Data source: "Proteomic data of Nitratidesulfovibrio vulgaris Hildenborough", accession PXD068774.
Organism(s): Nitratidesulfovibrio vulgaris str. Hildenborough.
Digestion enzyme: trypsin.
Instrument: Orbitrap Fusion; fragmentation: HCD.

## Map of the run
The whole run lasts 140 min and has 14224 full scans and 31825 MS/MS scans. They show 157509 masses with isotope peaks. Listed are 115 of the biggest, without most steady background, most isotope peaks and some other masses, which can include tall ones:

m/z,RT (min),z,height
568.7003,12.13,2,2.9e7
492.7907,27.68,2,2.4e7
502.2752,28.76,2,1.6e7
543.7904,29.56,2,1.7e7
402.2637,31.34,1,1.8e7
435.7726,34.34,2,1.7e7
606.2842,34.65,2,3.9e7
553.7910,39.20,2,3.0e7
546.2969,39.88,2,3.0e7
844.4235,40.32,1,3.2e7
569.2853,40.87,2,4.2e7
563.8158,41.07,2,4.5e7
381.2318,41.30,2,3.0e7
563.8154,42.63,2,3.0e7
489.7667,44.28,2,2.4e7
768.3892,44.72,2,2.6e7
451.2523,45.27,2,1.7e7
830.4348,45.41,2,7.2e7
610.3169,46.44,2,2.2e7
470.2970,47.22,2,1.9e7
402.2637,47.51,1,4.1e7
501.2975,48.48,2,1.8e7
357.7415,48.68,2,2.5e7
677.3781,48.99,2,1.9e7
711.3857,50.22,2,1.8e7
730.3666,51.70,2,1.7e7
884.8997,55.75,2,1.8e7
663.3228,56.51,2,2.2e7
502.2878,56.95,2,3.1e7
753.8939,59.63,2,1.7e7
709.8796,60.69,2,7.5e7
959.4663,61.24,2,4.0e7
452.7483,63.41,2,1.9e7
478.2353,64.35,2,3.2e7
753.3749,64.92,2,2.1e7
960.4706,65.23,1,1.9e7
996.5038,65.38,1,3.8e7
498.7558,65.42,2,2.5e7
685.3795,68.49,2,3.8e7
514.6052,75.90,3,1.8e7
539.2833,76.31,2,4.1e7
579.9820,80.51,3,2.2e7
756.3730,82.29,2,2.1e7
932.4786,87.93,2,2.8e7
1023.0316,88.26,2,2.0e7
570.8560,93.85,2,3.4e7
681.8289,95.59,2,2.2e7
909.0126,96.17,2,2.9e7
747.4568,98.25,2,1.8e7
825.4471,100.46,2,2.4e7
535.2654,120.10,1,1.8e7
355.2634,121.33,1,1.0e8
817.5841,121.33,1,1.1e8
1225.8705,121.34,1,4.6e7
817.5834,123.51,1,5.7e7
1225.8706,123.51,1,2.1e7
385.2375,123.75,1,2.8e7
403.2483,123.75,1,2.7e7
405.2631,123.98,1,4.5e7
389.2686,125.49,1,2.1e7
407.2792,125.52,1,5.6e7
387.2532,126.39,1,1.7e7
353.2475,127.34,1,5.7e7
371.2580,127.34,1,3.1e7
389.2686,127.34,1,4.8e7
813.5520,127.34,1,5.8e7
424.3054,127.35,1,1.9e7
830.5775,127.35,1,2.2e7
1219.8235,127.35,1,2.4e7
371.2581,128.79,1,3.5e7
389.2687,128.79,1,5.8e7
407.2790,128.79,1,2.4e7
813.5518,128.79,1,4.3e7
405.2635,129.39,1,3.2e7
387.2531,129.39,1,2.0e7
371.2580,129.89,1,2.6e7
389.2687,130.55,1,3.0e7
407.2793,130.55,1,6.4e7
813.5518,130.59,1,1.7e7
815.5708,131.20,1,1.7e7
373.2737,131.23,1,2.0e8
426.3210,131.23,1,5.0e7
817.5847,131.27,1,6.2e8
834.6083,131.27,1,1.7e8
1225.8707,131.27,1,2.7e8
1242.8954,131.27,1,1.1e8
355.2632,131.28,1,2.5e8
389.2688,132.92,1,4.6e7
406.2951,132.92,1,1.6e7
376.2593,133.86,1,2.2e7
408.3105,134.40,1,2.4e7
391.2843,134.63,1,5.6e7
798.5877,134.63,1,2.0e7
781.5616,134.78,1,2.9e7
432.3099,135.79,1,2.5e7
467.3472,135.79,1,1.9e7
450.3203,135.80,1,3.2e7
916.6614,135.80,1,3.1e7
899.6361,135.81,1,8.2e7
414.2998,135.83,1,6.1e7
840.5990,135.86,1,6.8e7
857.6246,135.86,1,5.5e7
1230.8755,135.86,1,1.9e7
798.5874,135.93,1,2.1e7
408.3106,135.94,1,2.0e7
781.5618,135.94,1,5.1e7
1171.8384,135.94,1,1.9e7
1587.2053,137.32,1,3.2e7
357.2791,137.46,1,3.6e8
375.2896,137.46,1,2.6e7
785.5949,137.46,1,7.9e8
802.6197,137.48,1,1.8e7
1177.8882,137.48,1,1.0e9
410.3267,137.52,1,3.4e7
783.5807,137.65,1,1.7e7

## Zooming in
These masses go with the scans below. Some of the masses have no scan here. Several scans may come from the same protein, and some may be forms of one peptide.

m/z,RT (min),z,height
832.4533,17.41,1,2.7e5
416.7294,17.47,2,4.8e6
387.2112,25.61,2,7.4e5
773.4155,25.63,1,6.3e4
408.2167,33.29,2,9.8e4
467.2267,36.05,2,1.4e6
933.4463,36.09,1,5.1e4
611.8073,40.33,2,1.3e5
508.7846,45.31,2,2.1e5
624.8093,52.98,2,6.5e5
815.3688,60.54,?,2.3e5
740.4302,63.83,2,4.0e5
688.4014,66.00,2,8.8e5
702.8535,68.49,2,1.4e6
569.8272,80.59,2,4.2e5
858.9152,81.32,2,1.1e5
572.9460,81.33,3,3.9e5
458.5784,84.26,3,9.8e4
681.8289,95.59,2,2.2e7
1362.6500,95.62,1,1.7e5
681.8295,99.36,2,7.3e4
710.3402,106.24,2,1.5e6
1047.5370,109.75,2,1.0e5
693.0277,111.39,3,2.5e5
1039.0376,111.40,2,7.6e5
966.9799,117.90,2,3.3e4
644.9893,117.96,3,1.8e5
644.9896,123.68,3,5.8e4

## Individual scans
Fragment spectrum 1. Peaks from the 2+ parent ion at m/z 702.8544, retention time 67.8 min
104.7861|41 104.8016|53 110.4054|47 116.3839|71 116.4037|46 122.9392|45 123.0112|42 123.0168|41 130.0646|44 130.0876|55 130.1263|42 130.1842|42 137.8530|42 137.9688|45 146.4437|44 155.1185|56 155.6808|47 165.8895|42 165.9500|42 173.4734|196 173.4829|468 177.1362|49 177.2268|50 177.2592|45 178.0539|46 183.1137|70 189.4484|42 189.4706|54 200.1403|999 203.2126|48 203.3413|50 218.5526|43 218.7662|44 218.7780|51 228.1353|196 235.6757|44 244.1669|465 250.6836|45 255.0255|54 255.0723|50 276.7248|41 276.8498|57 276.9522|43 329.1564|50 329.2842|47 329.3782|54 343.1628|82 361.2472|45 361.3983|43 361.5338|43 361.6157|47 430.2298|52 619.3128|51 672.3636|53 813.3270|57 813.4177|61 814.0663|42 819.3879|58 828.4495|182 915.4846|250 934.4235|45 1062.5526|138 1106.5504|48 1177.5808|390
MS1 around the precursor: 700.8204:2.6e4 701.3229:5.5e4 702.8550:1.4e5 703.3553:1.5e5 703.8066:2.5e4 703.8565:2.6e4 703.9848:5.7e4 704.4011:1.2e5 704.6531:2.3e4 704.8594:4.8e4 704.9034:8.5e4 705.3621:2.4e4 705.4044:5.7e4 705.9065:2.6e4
Shortlist:
1) NIDFSGVLEADPK (confidence 99%)
Marked peaks: 244.1669 is y2 | 430.2298 is y4 | 672.3636 is y6 | 828.4495 is y8 | 915.4846 is y9 | 1062.5526 is y10 | 1177.5808 is y11 | 228.1353 is b2 | 343.1628 is b3 | 130.0876 is y1-NH3 | 200.1403 is a2

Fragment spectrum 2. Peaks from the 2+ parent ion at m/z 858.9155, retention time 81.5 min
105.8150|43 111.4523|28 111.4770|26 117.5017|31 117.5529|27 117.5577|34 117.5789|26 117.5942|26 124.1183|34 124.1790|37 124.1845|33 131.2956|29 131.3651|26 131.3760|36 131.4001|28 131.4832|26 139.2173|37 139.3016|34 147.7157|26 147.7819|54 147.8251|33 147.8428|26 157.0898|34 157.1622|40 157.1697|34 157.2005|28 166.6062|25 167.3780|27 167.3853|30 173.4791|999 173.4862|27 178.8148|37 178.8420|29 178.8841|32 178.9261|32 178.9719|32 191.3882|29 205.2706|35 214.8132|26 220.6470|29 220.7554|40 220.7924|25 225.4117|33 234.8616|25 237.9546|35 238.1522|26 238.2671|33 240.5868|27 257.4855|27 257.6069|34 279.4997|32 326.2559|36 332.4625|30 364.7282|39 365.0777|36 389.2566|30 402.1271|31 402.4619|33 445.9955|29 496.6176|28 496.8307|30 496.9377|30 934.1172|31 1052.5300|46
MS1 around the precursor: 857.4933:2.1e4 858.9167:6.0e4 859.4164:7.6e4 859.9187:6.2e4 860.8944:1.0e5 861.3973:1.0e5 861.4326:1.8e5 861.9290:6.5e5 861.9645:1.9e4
Shortlist:
1) YDITATPLHDADWAK (confidence 60%)
Marked peaks: 1052.5300 is y9

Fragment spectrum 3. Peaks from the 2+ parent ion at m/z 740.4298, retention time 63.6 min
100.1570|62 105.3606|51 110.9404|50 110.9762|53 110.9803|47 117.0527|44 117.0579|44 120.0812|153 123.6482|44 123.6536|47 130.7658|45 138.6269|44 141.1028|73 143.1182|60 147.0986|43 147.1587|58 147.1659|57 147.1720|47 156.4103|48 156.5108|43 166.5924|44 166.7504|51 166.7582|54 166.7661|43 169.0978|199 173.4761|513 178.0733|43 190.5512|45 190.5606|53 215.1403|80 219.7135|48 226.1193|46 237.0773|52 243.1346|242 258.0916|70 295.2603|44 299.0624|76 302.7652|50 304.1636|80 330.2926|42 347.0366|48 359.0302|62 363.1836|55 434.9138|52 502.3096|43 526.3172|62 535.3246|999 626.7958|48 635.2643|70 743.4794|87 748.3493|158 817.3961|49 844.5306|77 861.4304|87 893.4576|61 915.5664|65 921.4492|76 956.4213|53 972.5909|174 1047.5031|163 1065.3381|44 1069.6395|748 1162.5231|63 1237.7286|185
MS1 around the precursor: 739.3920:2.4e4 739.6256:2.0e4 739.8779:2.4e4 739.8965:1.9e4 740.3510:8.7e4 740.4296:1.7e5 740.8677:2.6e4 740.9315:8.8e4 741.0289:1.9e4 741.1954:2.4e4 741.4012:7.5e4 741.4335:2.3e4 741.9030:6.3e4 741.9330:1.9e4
Shortlist:
1) LEPAPGATSVVVALR (confidence 90%)
Marked peaks: 743.4794 is y7 | 844.5306 is y8 | 915.5664 is y9 | 972.5909 is y10 | 1069.6395 is y11 | 535.3246 is y11++ | 1237.7286 is y13 | 243.1346 is b2 | 526.3172 is y11-H2O++ | 215.1403 is a2 | 141.1028 is internal PA-CO | 169.0978 is internal PA | 226.1193 is internal APG
Likely co-fragmented peptide: IGFDGELIDTDER [z=2] - 304.1636 is y2 | 635.2643 is y5 | 748.3493 is y6 | 861.4304 is y7 | 1047.5031 is y9 | 1162.5231 is y10

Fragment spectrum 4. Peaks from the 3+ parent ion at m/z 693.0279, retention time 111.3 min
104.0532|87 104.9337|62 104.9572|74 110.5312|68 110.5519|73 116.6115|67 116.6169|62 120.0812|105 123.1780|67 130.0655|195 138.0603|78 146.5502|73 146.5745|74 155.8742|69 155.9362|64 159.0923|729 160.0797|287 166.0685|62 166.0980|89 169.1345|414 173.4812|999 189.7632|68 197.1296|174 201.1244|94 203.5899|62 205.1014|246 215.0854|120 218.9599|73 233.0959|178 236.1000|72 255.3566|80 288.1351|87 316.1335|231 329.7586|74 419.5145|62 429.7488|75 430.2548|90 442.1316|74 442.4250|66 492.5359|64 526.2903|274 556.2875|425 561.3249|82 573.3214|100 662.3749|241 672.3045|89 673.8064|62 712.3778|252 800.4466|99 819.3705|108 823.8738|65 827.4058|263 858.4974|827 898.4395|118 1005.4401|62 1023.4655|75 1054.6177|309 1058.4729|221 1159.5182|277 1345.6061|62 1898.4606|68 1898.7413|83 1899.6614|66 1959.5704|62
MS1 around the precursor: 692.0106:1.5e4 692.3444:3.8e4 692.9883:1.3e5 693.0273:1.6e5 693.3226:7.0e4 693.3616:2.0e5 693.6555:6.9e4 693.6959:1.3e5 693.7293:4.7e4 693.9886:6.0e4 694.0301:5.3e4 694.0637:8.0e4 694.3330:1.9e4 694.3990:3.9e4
Shortlist:
1) MTLADGTFWPVPVTLDVSK (confidence 90%)
Marked peaks: 561.3249 is y5 | 662.3749 is y6 | 858.4974 is y8 | 429.7488 is y8++ | 1054.6177 is y10 | 233.0959 is b2 | 1023.4655 is b9 | 215.0854 is b2-H2O | 672.3045 is b7-H2O | 819.3705 is b8-H2O | 205.1014 is a2 | 526.2903 is internal PVTLD | 104.0532 is imm. M | 120.0812 is imm. F | 159.0923 is imm. W
Likely co-fragmented peptide: MTTVEGLWTC[+57.0215]ADGVGASGHK [z=3] - 556.2875 is y6 | 712.3778 is y8 | 827.4058 is y9 | 898.4395 is y10 | 1058.4729 is y11 | 1159.5182 is y12 | 1345.6061 is y13

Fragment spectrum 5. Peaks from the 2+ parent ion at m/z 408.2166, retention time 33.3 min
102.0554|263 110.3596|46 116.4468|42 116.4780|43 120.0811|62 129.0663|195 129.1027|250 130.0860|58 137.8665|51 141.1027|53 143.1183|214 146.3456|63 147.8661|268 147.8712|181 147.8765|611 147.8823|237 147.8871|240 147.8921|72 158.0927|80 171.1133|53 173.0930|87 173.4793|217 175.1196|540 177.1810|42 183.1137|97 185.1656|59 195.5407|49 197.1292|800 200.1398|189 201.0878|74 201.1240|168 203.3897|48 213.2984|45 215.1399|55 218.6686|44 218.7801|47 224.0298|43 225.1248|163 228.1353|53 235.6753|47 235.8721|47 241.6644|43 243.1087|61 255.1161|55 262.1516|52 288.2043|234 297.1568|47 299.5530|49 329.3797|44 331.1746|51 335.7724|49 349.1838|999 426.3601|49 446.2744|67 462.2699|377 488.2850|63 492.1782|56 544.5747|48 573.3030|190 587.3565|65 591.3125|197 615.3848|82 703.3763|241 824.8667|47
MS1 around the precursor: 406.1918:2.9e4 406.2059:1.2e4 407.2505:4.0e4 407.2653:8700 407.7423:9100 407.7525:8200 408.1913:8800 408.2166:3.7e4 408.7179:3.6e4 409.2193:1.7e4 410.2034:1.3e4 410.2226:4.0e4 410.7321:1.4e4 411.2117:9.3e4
Shortlist:
1) [-17.0265]-QIEISSR (confidence 90%)
Marked peaks: 175.1196 is y1 | 262.1516 is y2 | 349.1838 is y3 | 462.2699 is y4 | 591.3125 is y5 | 225.1248 is b2 | 158.0927 is y1-NH3 | 331.1746 is y3-H2O | 573.3030 is y5-H2O | 197.1292 is a2 | 102.0554 is imm. E

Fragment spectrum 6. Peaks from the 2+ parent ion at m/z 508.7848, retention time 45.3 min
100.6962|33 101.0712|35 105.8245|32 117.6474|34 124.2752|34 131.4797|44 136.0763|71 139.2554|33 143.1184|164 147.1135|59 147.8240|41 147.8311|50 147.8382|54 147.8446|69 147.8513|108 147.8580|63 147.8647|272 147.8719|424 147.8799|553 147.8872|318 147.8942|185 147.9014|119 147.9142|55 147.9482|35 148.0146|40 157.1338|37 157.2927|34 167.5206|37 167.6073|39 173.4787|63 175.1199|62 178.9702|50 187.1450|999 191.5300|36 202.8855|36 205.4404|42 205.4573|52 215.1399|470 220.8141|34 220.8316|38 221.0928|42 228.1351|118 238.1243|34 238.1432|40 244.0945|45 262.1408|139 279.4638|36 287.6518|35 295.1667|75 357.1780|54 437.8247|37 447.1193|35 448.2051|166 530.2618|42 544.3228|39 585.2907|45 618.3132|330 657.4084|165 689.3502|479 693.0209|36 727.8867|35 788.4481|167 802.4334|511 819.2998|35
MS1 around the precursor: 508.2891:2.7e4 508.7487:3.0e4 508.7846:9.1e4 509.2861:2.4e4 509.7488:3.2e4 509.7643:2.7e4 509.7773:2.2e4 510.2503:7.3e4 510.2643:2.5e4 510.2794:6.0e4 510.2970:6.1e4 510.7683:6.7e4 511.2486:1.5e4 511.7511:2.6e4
Shortlist:
1) TLIAGIGEDK (confidence 99%)
Marked peaks: 147.1135 is y1 | 262.1408 is y2 | 448.2051 is y4 | 618.3132 is y6 | 689.3502 is y7 | 802.4334 is y8 | 215.1399 is b2 | 187.1450 is a2 | 357.1780 is internal GIGE
Likely co-fragmented peptide: GAVMLQIQR [z=2] - 175.1199 is y1 | 228.1351 is b3 | 544.3228 is y4 | 657.4084 is y5 | 788.4481 is y6

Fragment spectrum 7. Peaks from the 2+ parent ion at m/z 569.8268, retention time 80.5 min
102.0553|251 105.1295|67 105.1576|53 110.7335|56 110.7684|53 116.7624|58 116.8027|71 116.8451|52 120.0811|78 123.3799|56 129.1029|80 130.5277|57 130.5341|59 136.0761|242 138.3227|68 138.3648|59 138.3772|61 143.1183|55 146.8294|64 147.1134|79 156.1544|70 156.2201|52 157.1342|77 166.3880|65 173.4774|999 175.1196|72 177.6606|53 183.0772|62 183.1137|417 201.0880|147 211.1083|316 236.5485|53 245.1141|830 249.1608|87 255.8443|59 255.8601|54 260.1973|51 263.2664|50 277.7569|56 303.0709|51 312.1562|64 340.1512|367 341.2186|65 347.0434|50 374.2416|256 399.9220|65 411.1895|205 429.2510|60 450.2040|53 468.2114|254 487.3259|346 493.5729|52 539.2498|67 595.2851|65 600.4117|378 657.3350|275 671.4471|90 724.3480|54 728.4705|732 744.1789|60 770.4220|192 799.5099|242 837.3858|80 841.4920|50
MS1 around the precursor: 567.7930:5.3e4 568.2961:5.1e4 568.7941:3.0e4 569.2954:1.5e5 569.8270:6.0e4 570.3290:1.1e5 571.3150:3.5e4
Shortlist:
1) [-17.0265]-QVEAGALLNLK (confidence 99%)
Marked peaks: 147.1134 is y1 | 260.1973 is y2 | 374.2416 is y3 | 487.3259 is y4 | 600.4117 is y5 | 671.4471 is y6 | 728.4705 is y7 | 799.5099 is y8 | 211.1083 is b2 | 340.1512 is b3 | 411.1895 is b4 | 468.2114 is b5 | 539.2498 is b6 | 129.1029 is y1-H2O | 450.2040 is b5-H2O | 183.1137 is a2 | 312.1562 is a3 | 183.0772 is internal EA-H2O | 201.0880 is internal EA | 341.2186 is internal LLN | 102.0553 is imm. E

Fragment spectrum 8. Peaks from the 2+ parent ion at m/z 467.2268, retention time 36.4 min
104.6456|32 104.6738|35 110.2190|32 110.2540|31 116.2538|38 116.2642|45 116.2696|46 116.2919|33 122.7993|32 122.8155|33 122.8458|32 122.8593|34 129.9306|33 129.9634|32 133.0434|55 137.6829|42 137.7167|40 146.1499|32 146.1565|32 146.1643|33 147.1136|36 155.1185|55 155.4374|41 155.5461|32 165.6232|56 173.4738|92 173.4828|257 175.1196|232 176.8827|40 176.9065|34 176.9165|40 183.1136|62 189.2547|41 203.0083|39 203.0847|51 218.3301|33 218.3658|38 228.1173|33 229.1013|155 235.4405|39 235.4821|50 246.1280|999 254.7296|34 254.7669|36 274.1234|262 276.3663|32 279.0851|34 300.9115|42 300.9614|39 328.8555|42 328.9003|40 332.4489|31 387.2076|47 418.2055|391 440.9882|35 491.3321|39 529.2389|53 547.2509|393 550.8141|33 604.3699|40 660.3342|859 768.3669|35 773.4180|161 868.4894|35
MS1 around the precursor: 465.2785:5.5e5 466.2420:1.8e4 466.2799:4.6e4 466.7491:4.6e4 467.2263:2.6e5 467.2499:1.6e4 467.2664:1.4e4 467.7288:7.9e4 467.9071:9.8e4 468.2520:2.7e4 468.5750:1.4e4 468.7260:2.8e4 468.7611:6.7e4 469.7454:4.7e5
Shortlist:
1) C[+57.0215]LLEGADR (confidence 99%)
Marked peaks: 175.1196 is y1 | 418.2055 is y4 | 547.2509 is y5 | 660.3342 is y6 | 773.4180 is y7 | 274.1234 is b2 | 387.2076 is b3 | 529.2389 is y5-H2O | 133.0434 is a1 | 246.1280 is a2

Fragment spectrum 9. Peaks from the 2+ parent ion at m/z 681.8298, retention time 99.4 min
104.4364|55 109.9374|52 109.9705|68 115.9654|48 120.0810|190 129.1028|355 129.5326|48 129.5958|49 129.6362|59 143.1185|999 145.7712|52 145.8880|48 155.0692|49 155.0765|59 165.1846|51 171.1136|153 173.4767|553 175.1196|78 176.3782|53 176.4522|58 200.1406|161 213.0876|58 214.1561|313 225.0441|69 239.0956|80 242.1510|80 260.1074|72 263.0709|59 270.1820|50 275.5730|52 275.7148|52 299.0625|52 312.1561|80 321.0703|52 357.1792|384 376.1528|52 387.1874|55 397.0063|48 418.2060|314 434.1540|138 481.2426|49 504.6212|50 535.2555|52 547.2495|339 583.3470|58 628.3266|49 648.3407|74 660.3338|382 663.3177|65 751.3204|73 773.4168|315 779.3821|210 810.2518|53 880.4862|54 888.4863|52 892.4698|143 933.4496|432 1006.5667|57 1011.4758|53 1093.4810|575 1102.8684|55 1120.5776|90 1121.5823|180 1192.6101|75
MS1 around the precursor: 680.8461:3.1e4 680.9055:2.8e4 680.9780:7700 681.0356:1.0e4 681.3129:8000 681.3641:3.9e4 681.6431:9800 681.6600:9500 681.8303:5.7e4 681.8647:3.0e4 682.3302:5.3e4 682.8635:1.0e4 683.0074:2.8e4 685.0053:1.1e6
Compared with scan 8, the neutral mass is about 429.21 Da heavier. Recurring here: that scan's y1, y4, y5, y6 and y7.
Shortlist:
1) GLVC[+57.0215]C[+57.0215]LLEGADR (confidence 99%)
Marked peaks: 175.1196 is y1 | 418.2060 is y4 | 547.2495 is y5 | 660.3338 is y6 | 773.4168 is y7 | 933.4496 is y8 | 1093.4810 is y9 | 171.1136 is b2 | 270.1820 is b3 | 143.1185 is a2 | 260.1074 is internal VC[+57.0215] | 321.0703 is internal C[+57.0215]C[+57.0215] | 434.1540 is internal C[+57.0215]C[+57.0215]L

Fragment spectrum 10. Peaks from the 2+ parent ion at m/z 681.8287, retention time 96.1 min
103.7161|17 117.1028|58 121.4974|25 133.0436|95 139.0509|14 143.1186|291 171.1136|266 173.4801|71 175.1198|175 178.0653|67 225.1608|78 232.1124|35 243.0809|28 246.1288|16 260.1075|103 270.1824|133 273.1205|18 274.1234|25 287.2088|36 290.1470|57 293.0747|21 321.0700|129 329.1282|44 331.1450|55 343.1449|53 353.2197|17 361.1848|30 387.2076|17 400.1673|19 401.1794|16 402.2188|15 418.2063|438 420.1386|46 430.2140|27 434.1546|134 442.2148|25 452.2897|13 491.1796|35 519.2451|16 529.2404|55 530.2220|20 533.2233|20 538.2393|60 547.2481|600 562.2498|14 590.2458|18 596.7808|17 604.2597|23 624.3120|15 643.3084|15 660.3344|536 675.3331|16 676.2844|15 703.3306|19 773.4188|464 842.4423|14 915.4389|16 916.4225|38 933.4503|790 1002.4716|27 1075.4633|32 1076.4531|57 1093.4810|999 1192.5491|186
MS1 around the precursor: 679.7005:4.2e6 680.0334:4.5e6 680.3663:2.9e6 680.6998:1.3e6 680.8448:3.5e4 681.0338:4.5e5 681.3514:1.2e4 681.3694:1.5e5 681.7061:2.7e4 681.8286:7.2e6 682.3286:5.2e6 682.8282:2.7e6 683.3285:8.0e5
Same precursor as scan 9, but 3 min earlier. Shared peaks include that scan's b3, y1, y4, y5, y6, y7, y8 and y9.
Shortlist:
1) GLVC[+57.0215]C[+57.0215]LLEGADR (confidence 99%)
Marked peaks: 175.1198 is y1 | 290.1470 is y2 | 361.1848 is y3 | 418.2063 is y4 | 547.2481 is y5 | 660.3344 is y6 | 773.4188 is y7 | 933.4503 is y8 | 1093.4810 is y9 | 1192.5491 is y10 | 596.7808 is y10++ | 171.1136 is b2 | 270.1824 is b3 | 430.2140 is b4 | 590.2458 is b5 | 703.3306 is b6 | 1002.4716 is b9 | 273.1205 is y2-NH3 | 401.1794 is y4-NH3 | 529.2404 is y5-H2O | 530.2220 is y5-NH3 | 643.3084 is y6-NH3 | 915.4389 is y8-H2O | 916.4225 is y8-NH3 | 1075.4633 is y9-H2O | 1076.4531 is y9-NH3 | 538.2393 is y9-H2O++ | 143.1186 is a2 | 402.2188 is a4 | 562.2498 is a5 | 675.3331 is a6 | 232.1124 is internal VC[+57.0215]-CO | 246.1288 is internal C[+57.0215]L-CO | 260.1075 is internal VC[+57.0215] | 274.1234 is internal C[+57.0215]L | 293.0747 is internal C[+57.0215]C[+57.0215]-CO | 321.0700 is internal C[+57.0215]C[+57.0215] | 387.2076 is internal C[+57.0215]LL | 420.1386 is internal VC[+57.0215]C[+57.0215] | 434.1546 is internal C[+57.0215]C[+57.0215]L | 533.2233 is internal LVC[+57.0215]C[+57.0215] | 133.0436 is imm. C(cam)

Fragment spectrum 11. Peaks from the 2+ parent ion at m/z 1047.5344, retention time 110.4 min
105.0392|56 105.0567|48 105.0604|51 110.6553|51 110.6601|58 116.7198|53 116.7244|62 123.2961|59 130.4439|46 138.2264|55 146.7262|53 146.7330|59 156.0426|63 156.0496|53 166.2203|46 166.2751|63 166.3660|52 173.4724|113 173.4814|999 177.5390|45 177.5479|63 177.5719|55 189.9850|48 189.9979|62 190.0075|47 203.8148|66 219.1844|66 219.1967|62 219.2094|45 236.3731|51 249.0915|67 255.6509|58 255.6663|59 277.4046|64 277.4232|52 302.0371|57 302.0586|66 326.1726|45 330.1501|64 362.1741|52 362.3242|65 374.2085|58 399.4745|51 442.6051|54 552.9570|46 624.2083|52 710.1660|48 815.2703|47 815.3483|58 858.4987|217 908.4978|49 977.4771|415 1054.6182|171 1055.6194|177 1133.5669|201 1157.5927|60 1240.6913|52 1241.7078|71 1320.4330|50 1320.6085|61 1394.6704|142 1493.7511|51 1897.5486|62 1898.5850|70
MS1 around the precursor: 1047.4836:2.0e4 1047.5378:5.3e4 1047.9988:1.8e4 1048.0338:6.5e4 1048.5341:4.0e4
Shortlist:
1) M[+15.9949]TLADGTFWPVPVTLDVSK as its M+1 isotope (confidence 60%)
Marked peaks: 858.4987 is y8 | 1054.6182 is y10 | 1240.6913 is y11 | 249.0915 is b2 | 362.1741 is b3 | 1055.6194 is y10 isotope

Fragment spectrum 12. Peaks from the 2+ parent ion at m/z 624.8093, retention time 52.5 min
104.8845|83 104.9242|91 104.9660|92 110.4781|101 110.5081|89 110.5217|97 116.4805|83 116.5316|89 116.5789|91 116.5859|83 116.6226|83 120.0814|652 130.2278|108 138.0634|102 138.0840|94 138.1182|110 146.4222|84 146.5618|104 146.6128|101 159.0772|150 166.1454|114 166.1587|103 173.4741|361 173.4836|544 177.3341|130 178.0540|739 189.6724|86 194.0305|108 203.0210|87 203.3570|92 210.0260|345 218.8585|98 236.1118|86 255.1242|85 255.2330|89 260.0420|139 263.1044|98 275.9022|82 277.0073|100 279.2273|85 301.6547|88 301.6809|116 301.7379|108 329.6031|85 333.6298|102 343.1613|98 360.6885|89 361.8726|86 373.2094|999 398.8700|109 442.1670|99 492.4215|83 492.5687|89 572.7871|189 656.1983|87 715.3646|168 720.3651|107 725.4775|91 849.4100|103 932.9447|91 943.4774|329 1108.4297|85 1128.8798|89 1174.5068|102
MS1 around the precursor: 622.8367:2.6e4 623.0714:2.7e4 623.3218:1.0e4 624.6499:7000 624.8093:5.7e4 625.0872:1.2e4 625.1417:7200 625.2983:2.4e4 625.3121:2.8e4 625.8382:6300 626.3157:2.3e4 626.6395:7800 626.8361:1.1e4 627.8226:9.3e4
Shortlist:
1) GTFDLNDIPEK (confidence 90%)
Marked peaks: 373.2094 is y3 | 715.3646 is y6 | 943.4774 is y8 | 159.0772 is b2 | 343.1613 is internal DLN | 120.0814 is imm. F

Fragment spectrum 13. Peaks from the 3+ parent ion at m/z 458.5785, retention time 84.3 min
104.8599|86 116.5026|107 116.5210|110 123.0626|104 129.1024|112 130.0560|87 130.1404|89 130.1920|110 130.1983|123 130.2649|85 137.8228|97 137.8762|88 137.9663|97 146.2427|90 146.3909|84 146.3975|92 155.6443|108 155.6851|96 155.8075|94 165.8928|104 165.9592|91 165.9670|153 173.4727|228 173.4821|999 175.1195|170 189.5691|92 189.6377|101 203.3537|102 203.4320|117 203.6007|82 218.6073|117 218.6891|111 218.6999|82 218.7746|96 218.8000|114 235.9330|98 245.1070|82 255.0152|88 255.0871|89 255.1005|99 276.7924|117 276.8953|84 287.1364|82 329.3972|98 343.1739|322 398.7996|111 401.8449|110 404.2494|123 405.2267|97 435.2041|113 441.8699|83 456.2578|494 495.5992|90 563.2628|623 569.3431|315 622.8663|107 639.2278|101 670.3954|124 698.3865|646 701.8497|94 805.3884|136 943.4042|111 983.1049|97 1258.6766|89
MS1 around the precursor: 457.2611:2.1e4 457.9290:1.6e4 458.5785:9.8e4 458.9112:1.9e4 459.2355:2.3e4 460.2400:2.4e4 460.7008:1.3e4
Shortlist:
1) RADLIEIGAMER (confidence 99%)
Marked peaks: 175.1195 is y1 | 435.2041 is y3 | 563.2628 is y5 | 805.3884 is y7 | 343.1739 is b3 | 456.2578 is b4 | 569.3431 is b5 | 698.3865 is b6 | 287.1364 is y2-NH3 | 670.3954 is a6

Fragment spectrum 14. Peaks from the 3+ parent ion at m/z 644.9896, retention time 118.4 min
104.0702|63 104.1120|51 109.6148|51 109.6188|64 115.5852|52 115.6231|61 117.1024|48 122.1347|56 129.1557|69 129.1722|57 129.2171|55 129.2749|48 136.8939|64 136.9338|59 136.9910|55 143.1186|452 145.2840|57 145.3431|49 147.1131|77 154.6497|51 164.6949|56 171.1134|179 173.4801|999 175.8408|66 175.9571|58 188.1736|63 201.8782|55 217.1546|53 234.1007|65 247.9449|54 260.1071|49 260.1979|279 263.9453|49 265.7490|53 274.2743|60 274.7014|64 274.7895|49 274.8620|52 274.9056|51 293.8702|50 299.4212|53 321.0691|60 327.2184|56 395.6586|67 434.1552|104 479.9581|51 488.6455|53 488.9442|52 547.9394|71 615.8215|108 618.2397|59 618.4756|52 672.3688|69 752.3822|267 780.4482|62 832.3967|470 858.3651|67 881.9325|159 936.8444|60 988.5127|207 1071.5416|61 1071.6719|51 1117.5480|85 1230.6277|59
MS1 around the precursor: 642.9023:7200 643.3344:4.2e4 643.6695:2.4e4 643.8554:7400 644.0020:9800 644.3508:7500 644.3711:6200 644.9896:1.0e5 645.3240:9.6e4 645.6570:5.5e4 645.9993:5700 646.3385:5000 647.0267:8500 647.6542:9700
Relative to scan 9, this peptide measures about 570.30 Da heavier. The peaks in common include scan 9's b2. Shifted by that mass: scan 9's y4 to 988.5127 (y9 here), y5 to 1117.5480 (y10 here), y6 to 1230.6277 (y11 here).
Shortlist:
1) GLVC[+57.0215]C[+57.0215]LLEGADREAELK (confidence 99%)
Marked peaks: 147.1131 is y1 | 260.1979 is y2 | 988.5127 is y9 | 1117.5480 is y10 | 1230.6277 is y11 | 615.8215 is y11++ | 672.3688 is y12++ | 752.3822 is y13++ | 832.3967 is y14++ | 881.9325 is y15++ | 171.1134 is b2 | 143.1186 is a2 | 434.1552 is internal C[+57.0215]C[+57.0215]L

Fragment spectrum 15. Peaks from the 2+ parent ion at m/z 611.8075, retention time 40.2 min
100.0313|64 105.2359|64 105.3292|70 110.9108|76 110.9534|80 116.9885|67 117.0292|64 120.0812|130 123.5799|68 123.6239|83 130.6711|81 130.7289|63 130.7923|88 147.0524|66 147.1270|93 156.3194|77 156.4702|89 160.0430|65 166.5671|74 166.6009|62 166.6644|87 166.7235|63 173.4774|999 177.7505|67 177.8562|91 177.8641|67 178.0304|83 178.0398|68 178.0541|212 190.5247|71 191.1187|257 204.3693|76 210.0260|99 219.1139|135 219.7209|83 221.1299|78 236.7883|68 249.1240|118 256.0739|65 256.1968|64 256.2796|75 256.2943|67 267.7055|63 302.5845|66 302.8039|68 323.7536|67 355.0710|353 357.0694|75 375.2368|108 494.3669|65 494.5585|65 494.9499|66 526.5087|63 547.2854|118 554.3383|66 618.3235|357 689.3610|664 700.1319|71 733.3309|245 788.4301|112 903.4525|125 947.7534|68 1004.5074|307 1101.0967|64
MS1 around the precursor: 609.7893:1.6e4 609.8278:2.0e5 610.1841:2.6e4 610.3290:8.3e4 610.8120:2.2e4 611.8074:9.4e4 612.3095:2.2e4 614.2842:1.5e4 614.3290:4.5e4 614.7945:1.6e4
Shortlist:
1) FATDVAAGDLSR (confidence 99%)
Marked peaks: 375.2368 is y3 | 547.2854 is y5 | 618.3235 is y6 | 689.3610 is y7 | 788.4301 is y8 | 903.4525 is y9 | 1004.5074 is y10 | 219.1139 is b2 | 191.1187 is a2 | 120.0812 is imm. F

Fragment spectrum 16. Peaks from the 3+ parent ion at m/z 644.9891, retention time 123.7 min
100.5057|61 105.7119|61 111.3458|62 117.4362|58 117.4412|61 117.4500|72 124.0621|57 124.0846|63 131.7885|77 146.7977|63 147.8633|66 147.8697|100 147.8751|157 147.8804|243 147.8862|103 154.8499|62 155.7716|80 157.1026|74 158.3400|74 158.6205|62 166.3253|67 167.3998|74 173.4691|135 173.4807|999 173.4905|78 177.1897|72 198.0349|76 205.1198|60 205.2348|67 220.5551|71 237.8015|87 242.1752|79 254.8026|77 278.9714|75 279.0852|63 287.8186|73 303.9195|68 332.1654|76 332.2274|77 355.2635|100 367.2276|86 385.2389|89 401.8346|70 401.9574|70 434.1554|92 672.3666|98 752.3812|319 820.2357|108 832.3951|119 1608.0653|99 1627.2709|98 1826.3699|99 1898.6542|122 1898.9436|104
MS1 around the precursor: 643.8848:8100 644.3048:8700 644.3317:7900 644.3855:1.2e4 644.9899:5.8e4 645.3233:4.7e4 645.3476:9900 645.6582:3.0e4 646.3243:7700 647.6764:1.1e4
Same precursor as scan 14, but 5 min later. Shared peaks include scan 14's y12++, y13++ and y14++.
Shortlist:
1) GLVC[+57.0215]C[+57.0215]LLEGADREAELK (confidence 60%)
Marked peaks: 672.3666 is y12++ | 752.3812 is y13++ | 832.3951 is y14++

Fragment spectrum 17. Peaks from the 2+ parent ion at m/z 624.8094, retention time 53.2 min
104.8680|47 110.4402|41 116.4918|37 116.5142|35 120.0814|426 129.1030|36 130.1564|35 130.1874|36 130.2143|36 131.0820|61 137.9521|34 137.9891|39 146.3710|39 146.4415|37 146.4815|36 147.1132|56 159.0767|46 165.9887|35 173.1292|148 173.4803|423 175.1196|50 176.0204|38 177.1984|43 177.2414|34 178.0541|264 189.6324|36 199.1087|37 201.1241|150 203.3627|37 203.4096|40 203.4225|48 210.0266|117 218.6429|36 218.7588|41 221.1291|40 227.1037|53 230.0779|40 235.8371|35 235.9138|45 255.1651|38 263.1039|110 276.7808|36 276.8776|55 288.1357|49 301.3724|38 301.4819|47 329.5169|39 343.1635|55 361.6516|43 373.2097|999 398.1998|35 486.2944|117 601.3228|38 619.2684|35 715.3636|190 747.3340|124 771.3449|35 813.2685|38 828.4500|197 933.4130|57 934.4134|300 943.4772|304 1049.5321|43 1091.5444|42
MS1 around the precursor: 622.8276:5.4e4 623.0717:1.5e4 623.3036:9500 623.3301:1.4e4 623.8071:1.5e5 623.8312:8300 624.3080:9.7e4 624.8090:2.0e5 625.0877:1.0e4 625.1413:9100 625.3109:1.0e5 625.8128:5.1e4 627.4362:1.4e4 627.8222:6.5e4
Same precursor as scan 12. Shared peaks include that scan's b2, y3, y6 and y8.
Shortlist:
1) GTFDLNDIPEK (confidence 99%)
Marked peaks: 147.1132 is y1 | 373.2097 is y3 | 486.2944 is y4 | 601.3228 is y5 | 715.3636 is y6 | 828.4500 is y7 | 943.4772 is y8 | 159.0767 is b2 | 129.1030 is y1-H2O | 288.1357 is b3-H2O | 131.0820 is a2 | 199.1087 is internal PE-CO | 227.1037 is internal PE | 230.0779 is internal ND | 263.1039 is internal FD | 343.1635 is internal DLN | 120.0814 is imm. F

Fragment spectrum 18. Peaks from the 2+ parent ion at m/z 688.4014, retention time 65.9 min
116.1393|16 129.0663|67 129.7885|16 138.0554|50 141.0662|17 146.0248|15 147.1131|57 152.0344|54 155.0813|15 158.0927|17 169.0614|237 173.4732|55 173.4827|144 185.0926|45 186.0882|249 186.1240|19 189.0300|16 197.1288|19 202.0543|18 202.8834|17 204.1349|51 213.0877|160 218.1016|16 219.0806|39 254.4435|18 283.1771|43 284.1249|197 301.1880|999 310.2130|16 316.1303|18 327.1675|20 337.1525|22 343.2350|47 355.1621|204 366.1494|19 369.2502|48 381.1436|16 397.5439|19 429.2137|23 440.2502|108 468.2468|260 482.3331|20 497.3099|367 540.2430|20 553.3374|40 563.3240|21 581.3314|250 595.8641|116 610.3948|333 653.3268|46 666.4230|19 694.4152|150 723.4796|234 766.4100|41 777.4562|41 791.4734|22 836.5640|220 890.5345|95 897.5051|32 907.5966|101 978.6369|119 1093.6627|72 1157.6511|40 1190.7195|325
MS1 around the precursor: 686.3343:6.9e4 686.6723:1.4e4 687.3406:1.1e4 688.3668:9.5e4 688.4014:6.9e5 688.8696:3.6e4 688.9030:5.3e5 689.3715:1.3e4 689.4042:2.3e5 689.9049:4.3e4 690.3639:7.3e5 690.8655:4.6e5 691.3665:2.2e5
Shortlist:
1) GQPDAALILPVPGK (confidence 99%)
Marked peaks: 147.1131 is y1 | 204.1349 is y2 | 301.1880 is y3 | 497.3099 is y5 | 610.3948 is y6 | 723.4796 is y7 | 836.5640 is y8 | 907.5966 is y9 | 978.6369 is y10 | 1093.6627 is y11 | 1190.7195 is y12 | 595.8641 is y12++ | 186.0882 is b2 | 540.2430 is b6 | 653.3268 is b7 | 766.4100 is b8 | 186.1240 is y2-H2O | 283.1771 is y3-H2O | 169.0614 is b2-NH3 | 381.1436 is b4-NH3 | 158.0927 is a2 | 155.0813 is internal PG | 185.0926 is internal PD-CO | 197.1288 is internal PV | 213.0877 is internal PD | 284.1249 is internal PDA | 310.2130 is internal LPV | 355.1621 is internal PDAA | 369.2502 is internal AALI | 468.2468 is internal PDAAL | 581.3314 is internal PDAALI

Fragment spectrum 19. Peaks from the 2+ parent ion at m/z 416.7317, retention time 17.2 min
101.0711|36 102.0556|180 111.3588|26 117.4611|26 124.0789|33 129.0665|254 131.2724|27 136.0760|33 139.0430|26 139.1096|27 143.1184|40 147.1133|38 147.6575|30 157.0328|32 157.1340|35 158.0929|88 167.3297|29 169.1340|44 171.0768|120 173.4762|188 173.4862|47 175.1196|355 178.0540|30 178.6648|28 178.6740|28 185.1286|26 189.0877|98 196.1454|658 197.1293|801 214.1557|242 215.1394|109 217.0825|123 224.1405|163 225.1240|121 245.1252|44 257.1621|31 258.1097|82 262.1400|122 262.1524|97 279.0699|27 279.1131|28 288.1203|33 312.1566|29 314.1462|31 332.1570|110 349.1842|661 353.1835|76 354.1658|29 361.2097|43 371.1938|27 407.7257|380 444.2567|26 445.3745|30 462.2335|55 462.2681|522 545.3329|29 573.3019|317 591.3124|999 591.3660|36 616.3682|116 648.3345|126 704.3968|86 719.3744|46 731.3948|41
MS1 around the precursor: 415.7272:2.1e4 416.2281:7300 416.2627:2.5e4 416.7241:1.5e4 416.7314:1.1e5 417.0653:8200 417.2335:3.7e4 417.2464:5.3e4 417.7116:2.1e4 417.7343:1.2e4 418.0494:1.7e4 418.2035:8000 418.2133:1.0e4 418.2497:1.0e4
Against scan 5, the neutral mass is about 17.03 Da heavier. Recurring here: scan 5's y1, y2, y3, y4 and y5.
Shortlist:
1) QIEISSR (confidence 99%)
Marked peaks: 175.1196 is y1 | 262.1524 is y2 | 349.1842 is y3 | 462.2681 is y4 | 591.3124 is y5 | 704.3968 is y6 | 371.1938 is b3 | 158.0929 is y1-NH3 | 245.1252 is y2-NH3 | 332.1570 is y3-NH3 | 444.2567 is y4-H2O | 573.3019 is y5-H2O | 224.1405 is b2-H2O | 225.1240 is b2-NH3 | 353.1835 is b3-H2O | 354.1658 is b3-NH3 | 101.0711 is a1 | 214.1557 is a2 | 407.7257 is parent-H2O++ | 102.0556 is imm. E

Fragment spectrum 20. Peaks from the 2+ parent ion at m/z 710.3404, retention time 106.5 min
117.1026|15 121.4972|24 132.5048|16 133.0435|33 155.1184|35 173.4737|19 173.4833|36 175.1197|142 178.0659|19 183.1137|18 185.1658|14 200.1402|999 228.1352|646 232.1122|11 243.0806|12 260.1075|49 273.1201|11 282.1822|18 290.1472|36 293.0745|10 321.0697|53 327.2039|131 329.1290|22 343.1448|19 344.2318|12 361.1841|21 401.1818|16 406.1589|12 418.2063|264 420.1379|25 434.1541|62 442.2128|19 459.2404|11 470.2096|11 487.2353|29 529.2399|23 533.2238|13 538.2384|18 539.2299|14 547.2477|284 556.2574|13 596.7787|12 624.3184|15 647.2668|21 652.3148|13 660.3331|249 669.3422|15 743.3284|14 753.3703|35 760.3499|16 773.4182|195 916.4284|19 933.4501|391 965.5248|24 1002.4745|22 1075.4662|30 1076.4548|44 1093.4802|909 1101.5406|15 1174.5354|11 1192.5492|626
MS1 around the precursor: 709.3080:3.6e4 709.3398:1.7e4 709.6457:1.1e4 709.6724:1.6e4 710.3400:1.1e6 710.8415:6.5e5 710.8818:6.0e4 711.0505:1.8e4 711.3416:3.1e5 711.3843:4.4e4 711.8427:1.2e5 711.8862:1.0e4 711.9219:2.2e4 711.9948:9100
Against scan 9, this peptide measures about 57.02 Da heavier. The peaks in common include that scan's y1, y4, y5, y6, y7, y8 and y9. Moved by the same mass: scan 9's b2 to 228.1352, b3 to 327.2039.
Shortlist:
1) [+57.0215]-GLVC[+57.0215]C[+57.0215]LLEGADR (confidence 60%)
Marked peaks: 175.1197 is y1 | 290.1472 is y2 | 361.1841 is y3 | 418.2063 is y4 | 547.2477 is y5 | 660.3331 is y6 | 773.4182 is y7 | 933.4501 is y8 | 1093.4802 is y9 | 1192.5492 is y10 | 596.7787 is y10++ | 228.1352 is b2 | 327.2039 is b3 | 487.2353 is b4 | 647.2668 is b5 | 760.3499 is b6 | 1002.4745 is b8 | 273.1201 is y2-NH3 | 401.1818 is y4-NH3 | 529.2399 is y5-H2O | 916.4284 is y8-NH3 | 1075.4662 is y9-H2O | 1076.4548 is y9-NH3 | 538.2384 is y9-H2O++ | 1174.5354 is y10-H2O | 200.1402 is a2 | 459.2404 is a4 | 232.1122 is internal VC[+57.0215]-CO | 260.1075 is internal VC[+57.0215] | 293.0745 is internal C[+57.0215]C[+57.0215]-CO | 321.0697 is internal C[+57.0215]C[+57.0215] | 420.1379 is internal VC[+57.0215]C[+57.0215] | 434.1541 is internal C[+57.0215]C[+57.0215]L | 533.2238 is internal LVC[+57.0215]C[+57.0215] | 133.0435 is imm. C(cam)

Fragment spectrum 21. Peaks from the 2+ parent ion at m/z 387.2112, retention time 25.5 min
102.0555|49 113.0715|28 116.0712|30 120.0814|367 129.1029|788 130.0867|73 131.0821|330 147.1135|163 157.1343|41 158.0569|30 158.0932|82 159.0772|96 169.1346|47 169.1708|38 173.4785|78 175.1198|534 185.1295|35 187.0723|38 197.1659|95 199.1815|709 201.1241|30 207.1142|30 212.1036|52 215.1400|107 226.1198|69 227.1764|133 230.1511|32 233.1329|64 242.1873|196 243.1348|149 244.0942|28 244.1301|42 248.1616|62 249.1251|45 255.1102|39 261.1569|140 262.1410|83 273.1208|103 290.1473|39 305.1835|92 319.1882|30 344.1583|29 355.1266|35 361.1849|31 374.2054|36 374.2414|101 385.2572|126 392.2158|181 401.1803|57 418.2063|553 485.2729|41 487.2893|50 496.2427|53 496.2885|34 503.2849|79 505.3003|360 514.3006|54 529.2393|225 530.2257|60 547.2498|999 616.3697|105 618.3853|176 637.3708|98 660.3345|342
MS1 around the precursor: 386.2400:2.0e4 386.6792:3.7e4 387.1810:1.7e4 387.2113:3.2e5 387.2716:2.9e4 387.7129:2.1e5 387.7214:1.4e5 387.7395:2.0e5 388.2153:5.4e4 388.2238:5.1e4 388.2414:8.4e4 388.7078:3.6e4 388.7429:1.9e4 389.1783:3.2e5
Relative to scan 8, the neutral mass is about 160.03 Da lighter. Shared peaks include scan 8's y1, y4, y5 and y6. Shifted by that mass: that scan's b3 to 227.1764 (b2 here).
Shortlist:
1) LLEGADR (confidence 99%)
Marked peaks: 175.1198 is y1 | 290.1473 is y2 | 361.1849 is y3 | 418.2063 is y4 | 547.2498 is y5 | 660.3345 is y6 | 227.1764 is b2 | 158.0932 is y1-NH3 | 273.1208 is y2-NH3 | 344.1583 is y3-NH3 | 401.1803 is y4-NH3 | 529.2393 is y5-H2O | 530.2257 is y5-NH3 | 199.1815 is a2 | 159.0772 is internal EG-CO | 187.0723 is internal EG | 215.1400 is internal LE-CO | 243.1348 is internal LE | 244.0942 is internal GAD | 102.0555 is imm. E

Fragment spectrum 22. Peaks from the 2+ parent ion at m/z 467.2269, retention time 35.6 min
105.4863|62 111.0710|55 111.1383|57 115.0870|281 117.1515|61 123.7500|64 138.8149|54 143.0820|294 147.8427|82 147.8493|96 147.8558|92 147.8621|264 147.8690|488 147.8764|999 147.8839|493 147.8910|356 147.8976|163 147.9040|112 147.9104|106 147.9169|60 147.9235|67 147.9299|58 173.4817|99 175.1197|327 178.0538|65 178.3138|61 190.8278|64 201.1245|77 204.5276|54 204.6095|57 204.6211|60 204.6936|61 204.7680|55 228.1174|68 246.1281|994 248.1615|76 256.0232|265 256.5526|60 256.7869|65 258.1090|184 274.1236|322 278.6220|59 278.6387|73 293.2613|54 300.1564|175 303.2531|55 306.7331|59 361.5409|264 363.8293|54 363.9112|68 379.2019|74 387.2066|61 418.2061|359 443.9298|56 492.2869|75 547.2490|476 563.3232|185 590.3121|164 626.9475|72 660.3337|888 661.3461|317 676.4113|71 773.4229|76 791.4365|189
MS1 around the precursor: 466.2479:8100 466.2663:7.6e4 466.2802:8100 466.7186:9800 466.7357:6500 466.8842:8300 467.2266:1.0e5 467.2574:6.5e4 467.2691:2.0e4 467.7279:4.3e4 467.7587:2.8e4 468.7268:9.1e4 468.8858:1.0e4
Same precursor as scan 8. Shared peaks include scan 8's b2, b3, y1, y4, y5, y6 and y7.
Shortlist:
1) C[+57.0215]LLEGADR (confidence 98%)
Marked peaks: 175.1197 is y1 | 418.2061 is y4 | 547.2490 is y5 | 660.3337 is y6 | 773.4229 is y7 | 274.1236 is b2 | 387.2066 is b3 | 246.1281 is a2 | 258.1090 is internal EGA | 300.1564 is internal LEG

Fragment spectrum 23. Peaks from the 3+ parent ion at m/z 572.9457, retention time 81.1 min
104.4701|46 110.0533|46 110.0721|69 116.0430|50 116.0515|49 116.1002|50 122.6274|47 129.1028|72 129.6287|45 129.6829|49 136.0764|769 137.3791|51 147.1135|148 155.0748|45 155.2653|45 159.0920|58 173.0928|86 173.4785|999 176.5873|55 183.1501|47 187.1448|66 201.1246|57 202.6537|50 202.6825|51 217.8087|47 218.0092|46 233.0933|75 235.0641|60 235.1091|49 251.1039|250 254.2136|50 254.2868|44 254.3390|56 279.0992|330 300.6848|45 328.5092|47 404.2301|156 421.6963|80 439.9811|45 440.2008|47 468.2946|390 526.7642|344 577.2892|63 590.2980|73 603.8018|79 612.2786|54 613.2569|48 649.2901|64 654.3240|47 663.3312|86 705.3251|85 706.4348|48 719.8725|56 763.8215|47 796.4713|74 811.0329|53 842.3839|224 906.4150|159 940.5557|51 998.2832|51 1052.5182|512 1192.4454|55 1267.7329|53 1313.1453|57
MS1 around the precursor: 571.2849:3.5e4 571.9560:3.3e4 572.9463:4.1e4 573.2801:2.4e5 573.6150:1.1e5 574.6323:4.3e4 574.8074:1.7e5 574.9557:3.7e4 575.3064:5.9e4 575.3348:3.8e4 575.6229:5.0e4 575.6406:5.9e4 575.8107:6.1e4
Shortlist:
1) YDITATPLHDADWAK (confidence 99%)
Marked peaks: 147.1135 is y1 | 404.2301 is y3 | 590.2980 is y5 | 705.3251 is y6 | 842.3839 is y7 | 421.6963 is y7++ | 1052.5182 is y9 | 526.7642 is y9++ | 577.2892 is y10++ | 663.3312 is y12++ | 719.8725 is y13++ | 279.0992 is b2 | 129.1028 is y1-H2O | 201.1246 is y2-NH3 | 603.8018 is y11-H2O++ | 654.3240 is y12-H2O++ | 251.1039 is a2 | 173.0928 is internal TA | 110.0721 is imm. H | 136.0764 is imm. Y | 159.0920 is imm. W

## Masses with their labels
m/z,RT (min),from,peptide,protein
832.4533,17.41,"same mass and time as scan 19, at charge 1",QIEISSR,sat
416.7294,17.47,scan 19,QIEISSR,sat
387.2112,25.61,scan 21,LLEGADR,sat
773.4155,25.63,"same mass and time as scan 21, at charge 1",LLEGADR,sat
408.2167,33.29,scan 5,[-17.0265]-QIEISSR,sat
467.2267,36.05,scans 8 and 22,C[+57.0215]LLEGADR,sat
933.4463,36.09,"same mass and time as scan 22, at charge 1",C[+57.0215]LLEGADR,sat
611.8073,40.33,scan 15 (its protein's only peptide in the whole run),FATDVAAGDLSR,Methyl-accepting chemotaxis protein (Q72ED3) (rests on one peptide)
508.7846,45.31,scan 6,TLIAGIGEDK,hmcA
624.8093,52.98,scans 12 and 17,GTFDLNDIPEK,hmcA
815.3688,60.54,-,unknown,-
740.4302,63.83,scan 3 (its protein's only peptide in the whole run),LEPAPGATSVVVALR,Uncharacterized protein (Q72EZ8) (rests on one peptide)
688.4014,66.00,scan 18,GQPDAALILPVPGK,hmcA
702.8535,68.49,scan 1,NIDFSGVLEADPK,"Lipoprotein, putative (Q72AZ8)"
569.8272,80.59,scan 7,[-17.0265]-QVEAGALLNLK,hmcA
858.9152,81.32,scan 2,YDITATPLHDADWAK (uncertain),"Lipoprotein, putative (Q72AZ8), if the peptide is right"
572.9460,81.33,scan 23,YDITATPLHDADWAK,"Lipoprotein, putative (Q72AZ8)"
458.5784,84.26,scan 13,RADLIEIGAMER,hmcA
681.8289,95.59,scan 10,GLVC[+57.0215]C[+57.0215]LLEGADR,sat
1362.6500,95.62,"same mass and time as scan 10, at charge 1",GLVC[+57.0215]C[+57.0215]LLEGADR,sat
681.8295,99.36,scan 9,GLVC[+57.0215]C[+57.0215]LLEGADR,sat
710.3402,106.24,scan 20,[+57.0215]-GLVC[+57.0215]C[+57.0215]LLEGADR (uncertain),"sat, if the peptide is right"
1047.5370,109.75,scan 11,M[+15.9949]TLADGTFWPVPVTLDVSK as its M+1 isotope (uncertain),"sat, if the peptide is right"
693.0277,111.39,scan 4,MTLADGTFWPVPVTLDVSK,sat
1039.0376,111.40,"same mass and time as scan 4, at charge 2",MTLADGTFWPVPVTLDVSK,sat
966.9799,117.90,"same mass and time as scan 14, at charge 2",GLVC[+57.0215]C[+57.0215]LLEGADREAELK,sat
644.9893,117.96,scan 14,GLVC[+57.0215]C[+57.0215]LLEGADREAELK,sat
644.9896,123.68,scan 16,GLVC[+57.0215]C[+57.0215]LLEGADREAELK (uncertain),"sat, if the peptide is right"

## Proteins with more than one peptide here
- Scans 1 and 23: 2 peptides of Lipoprotein, putative (DVU_1842, Q72AZ8). These scans cover residues 125-137 and 205-219 of its 318 residues. Scan 2 may belong here too.
- Scans 4, 5, 8, 9, 10, 14, 19, 21 and 22: 6 peptides of sulfate adenylyltransferase (sat, Q72CI8). These scans cover residues 12-28, 35-41 and 73-91 of its 427 residues. Scans 11, 16 and 20 may belong here too.
- Scans 6, 7, 12, 13, 17 and 18: 5 peptides of High-molecular-weight cytochrome c (hmcA, P24092). These scans cover residues 42-53, 268-281, 392-402, 422-432 and 455-464 of its 545 residues.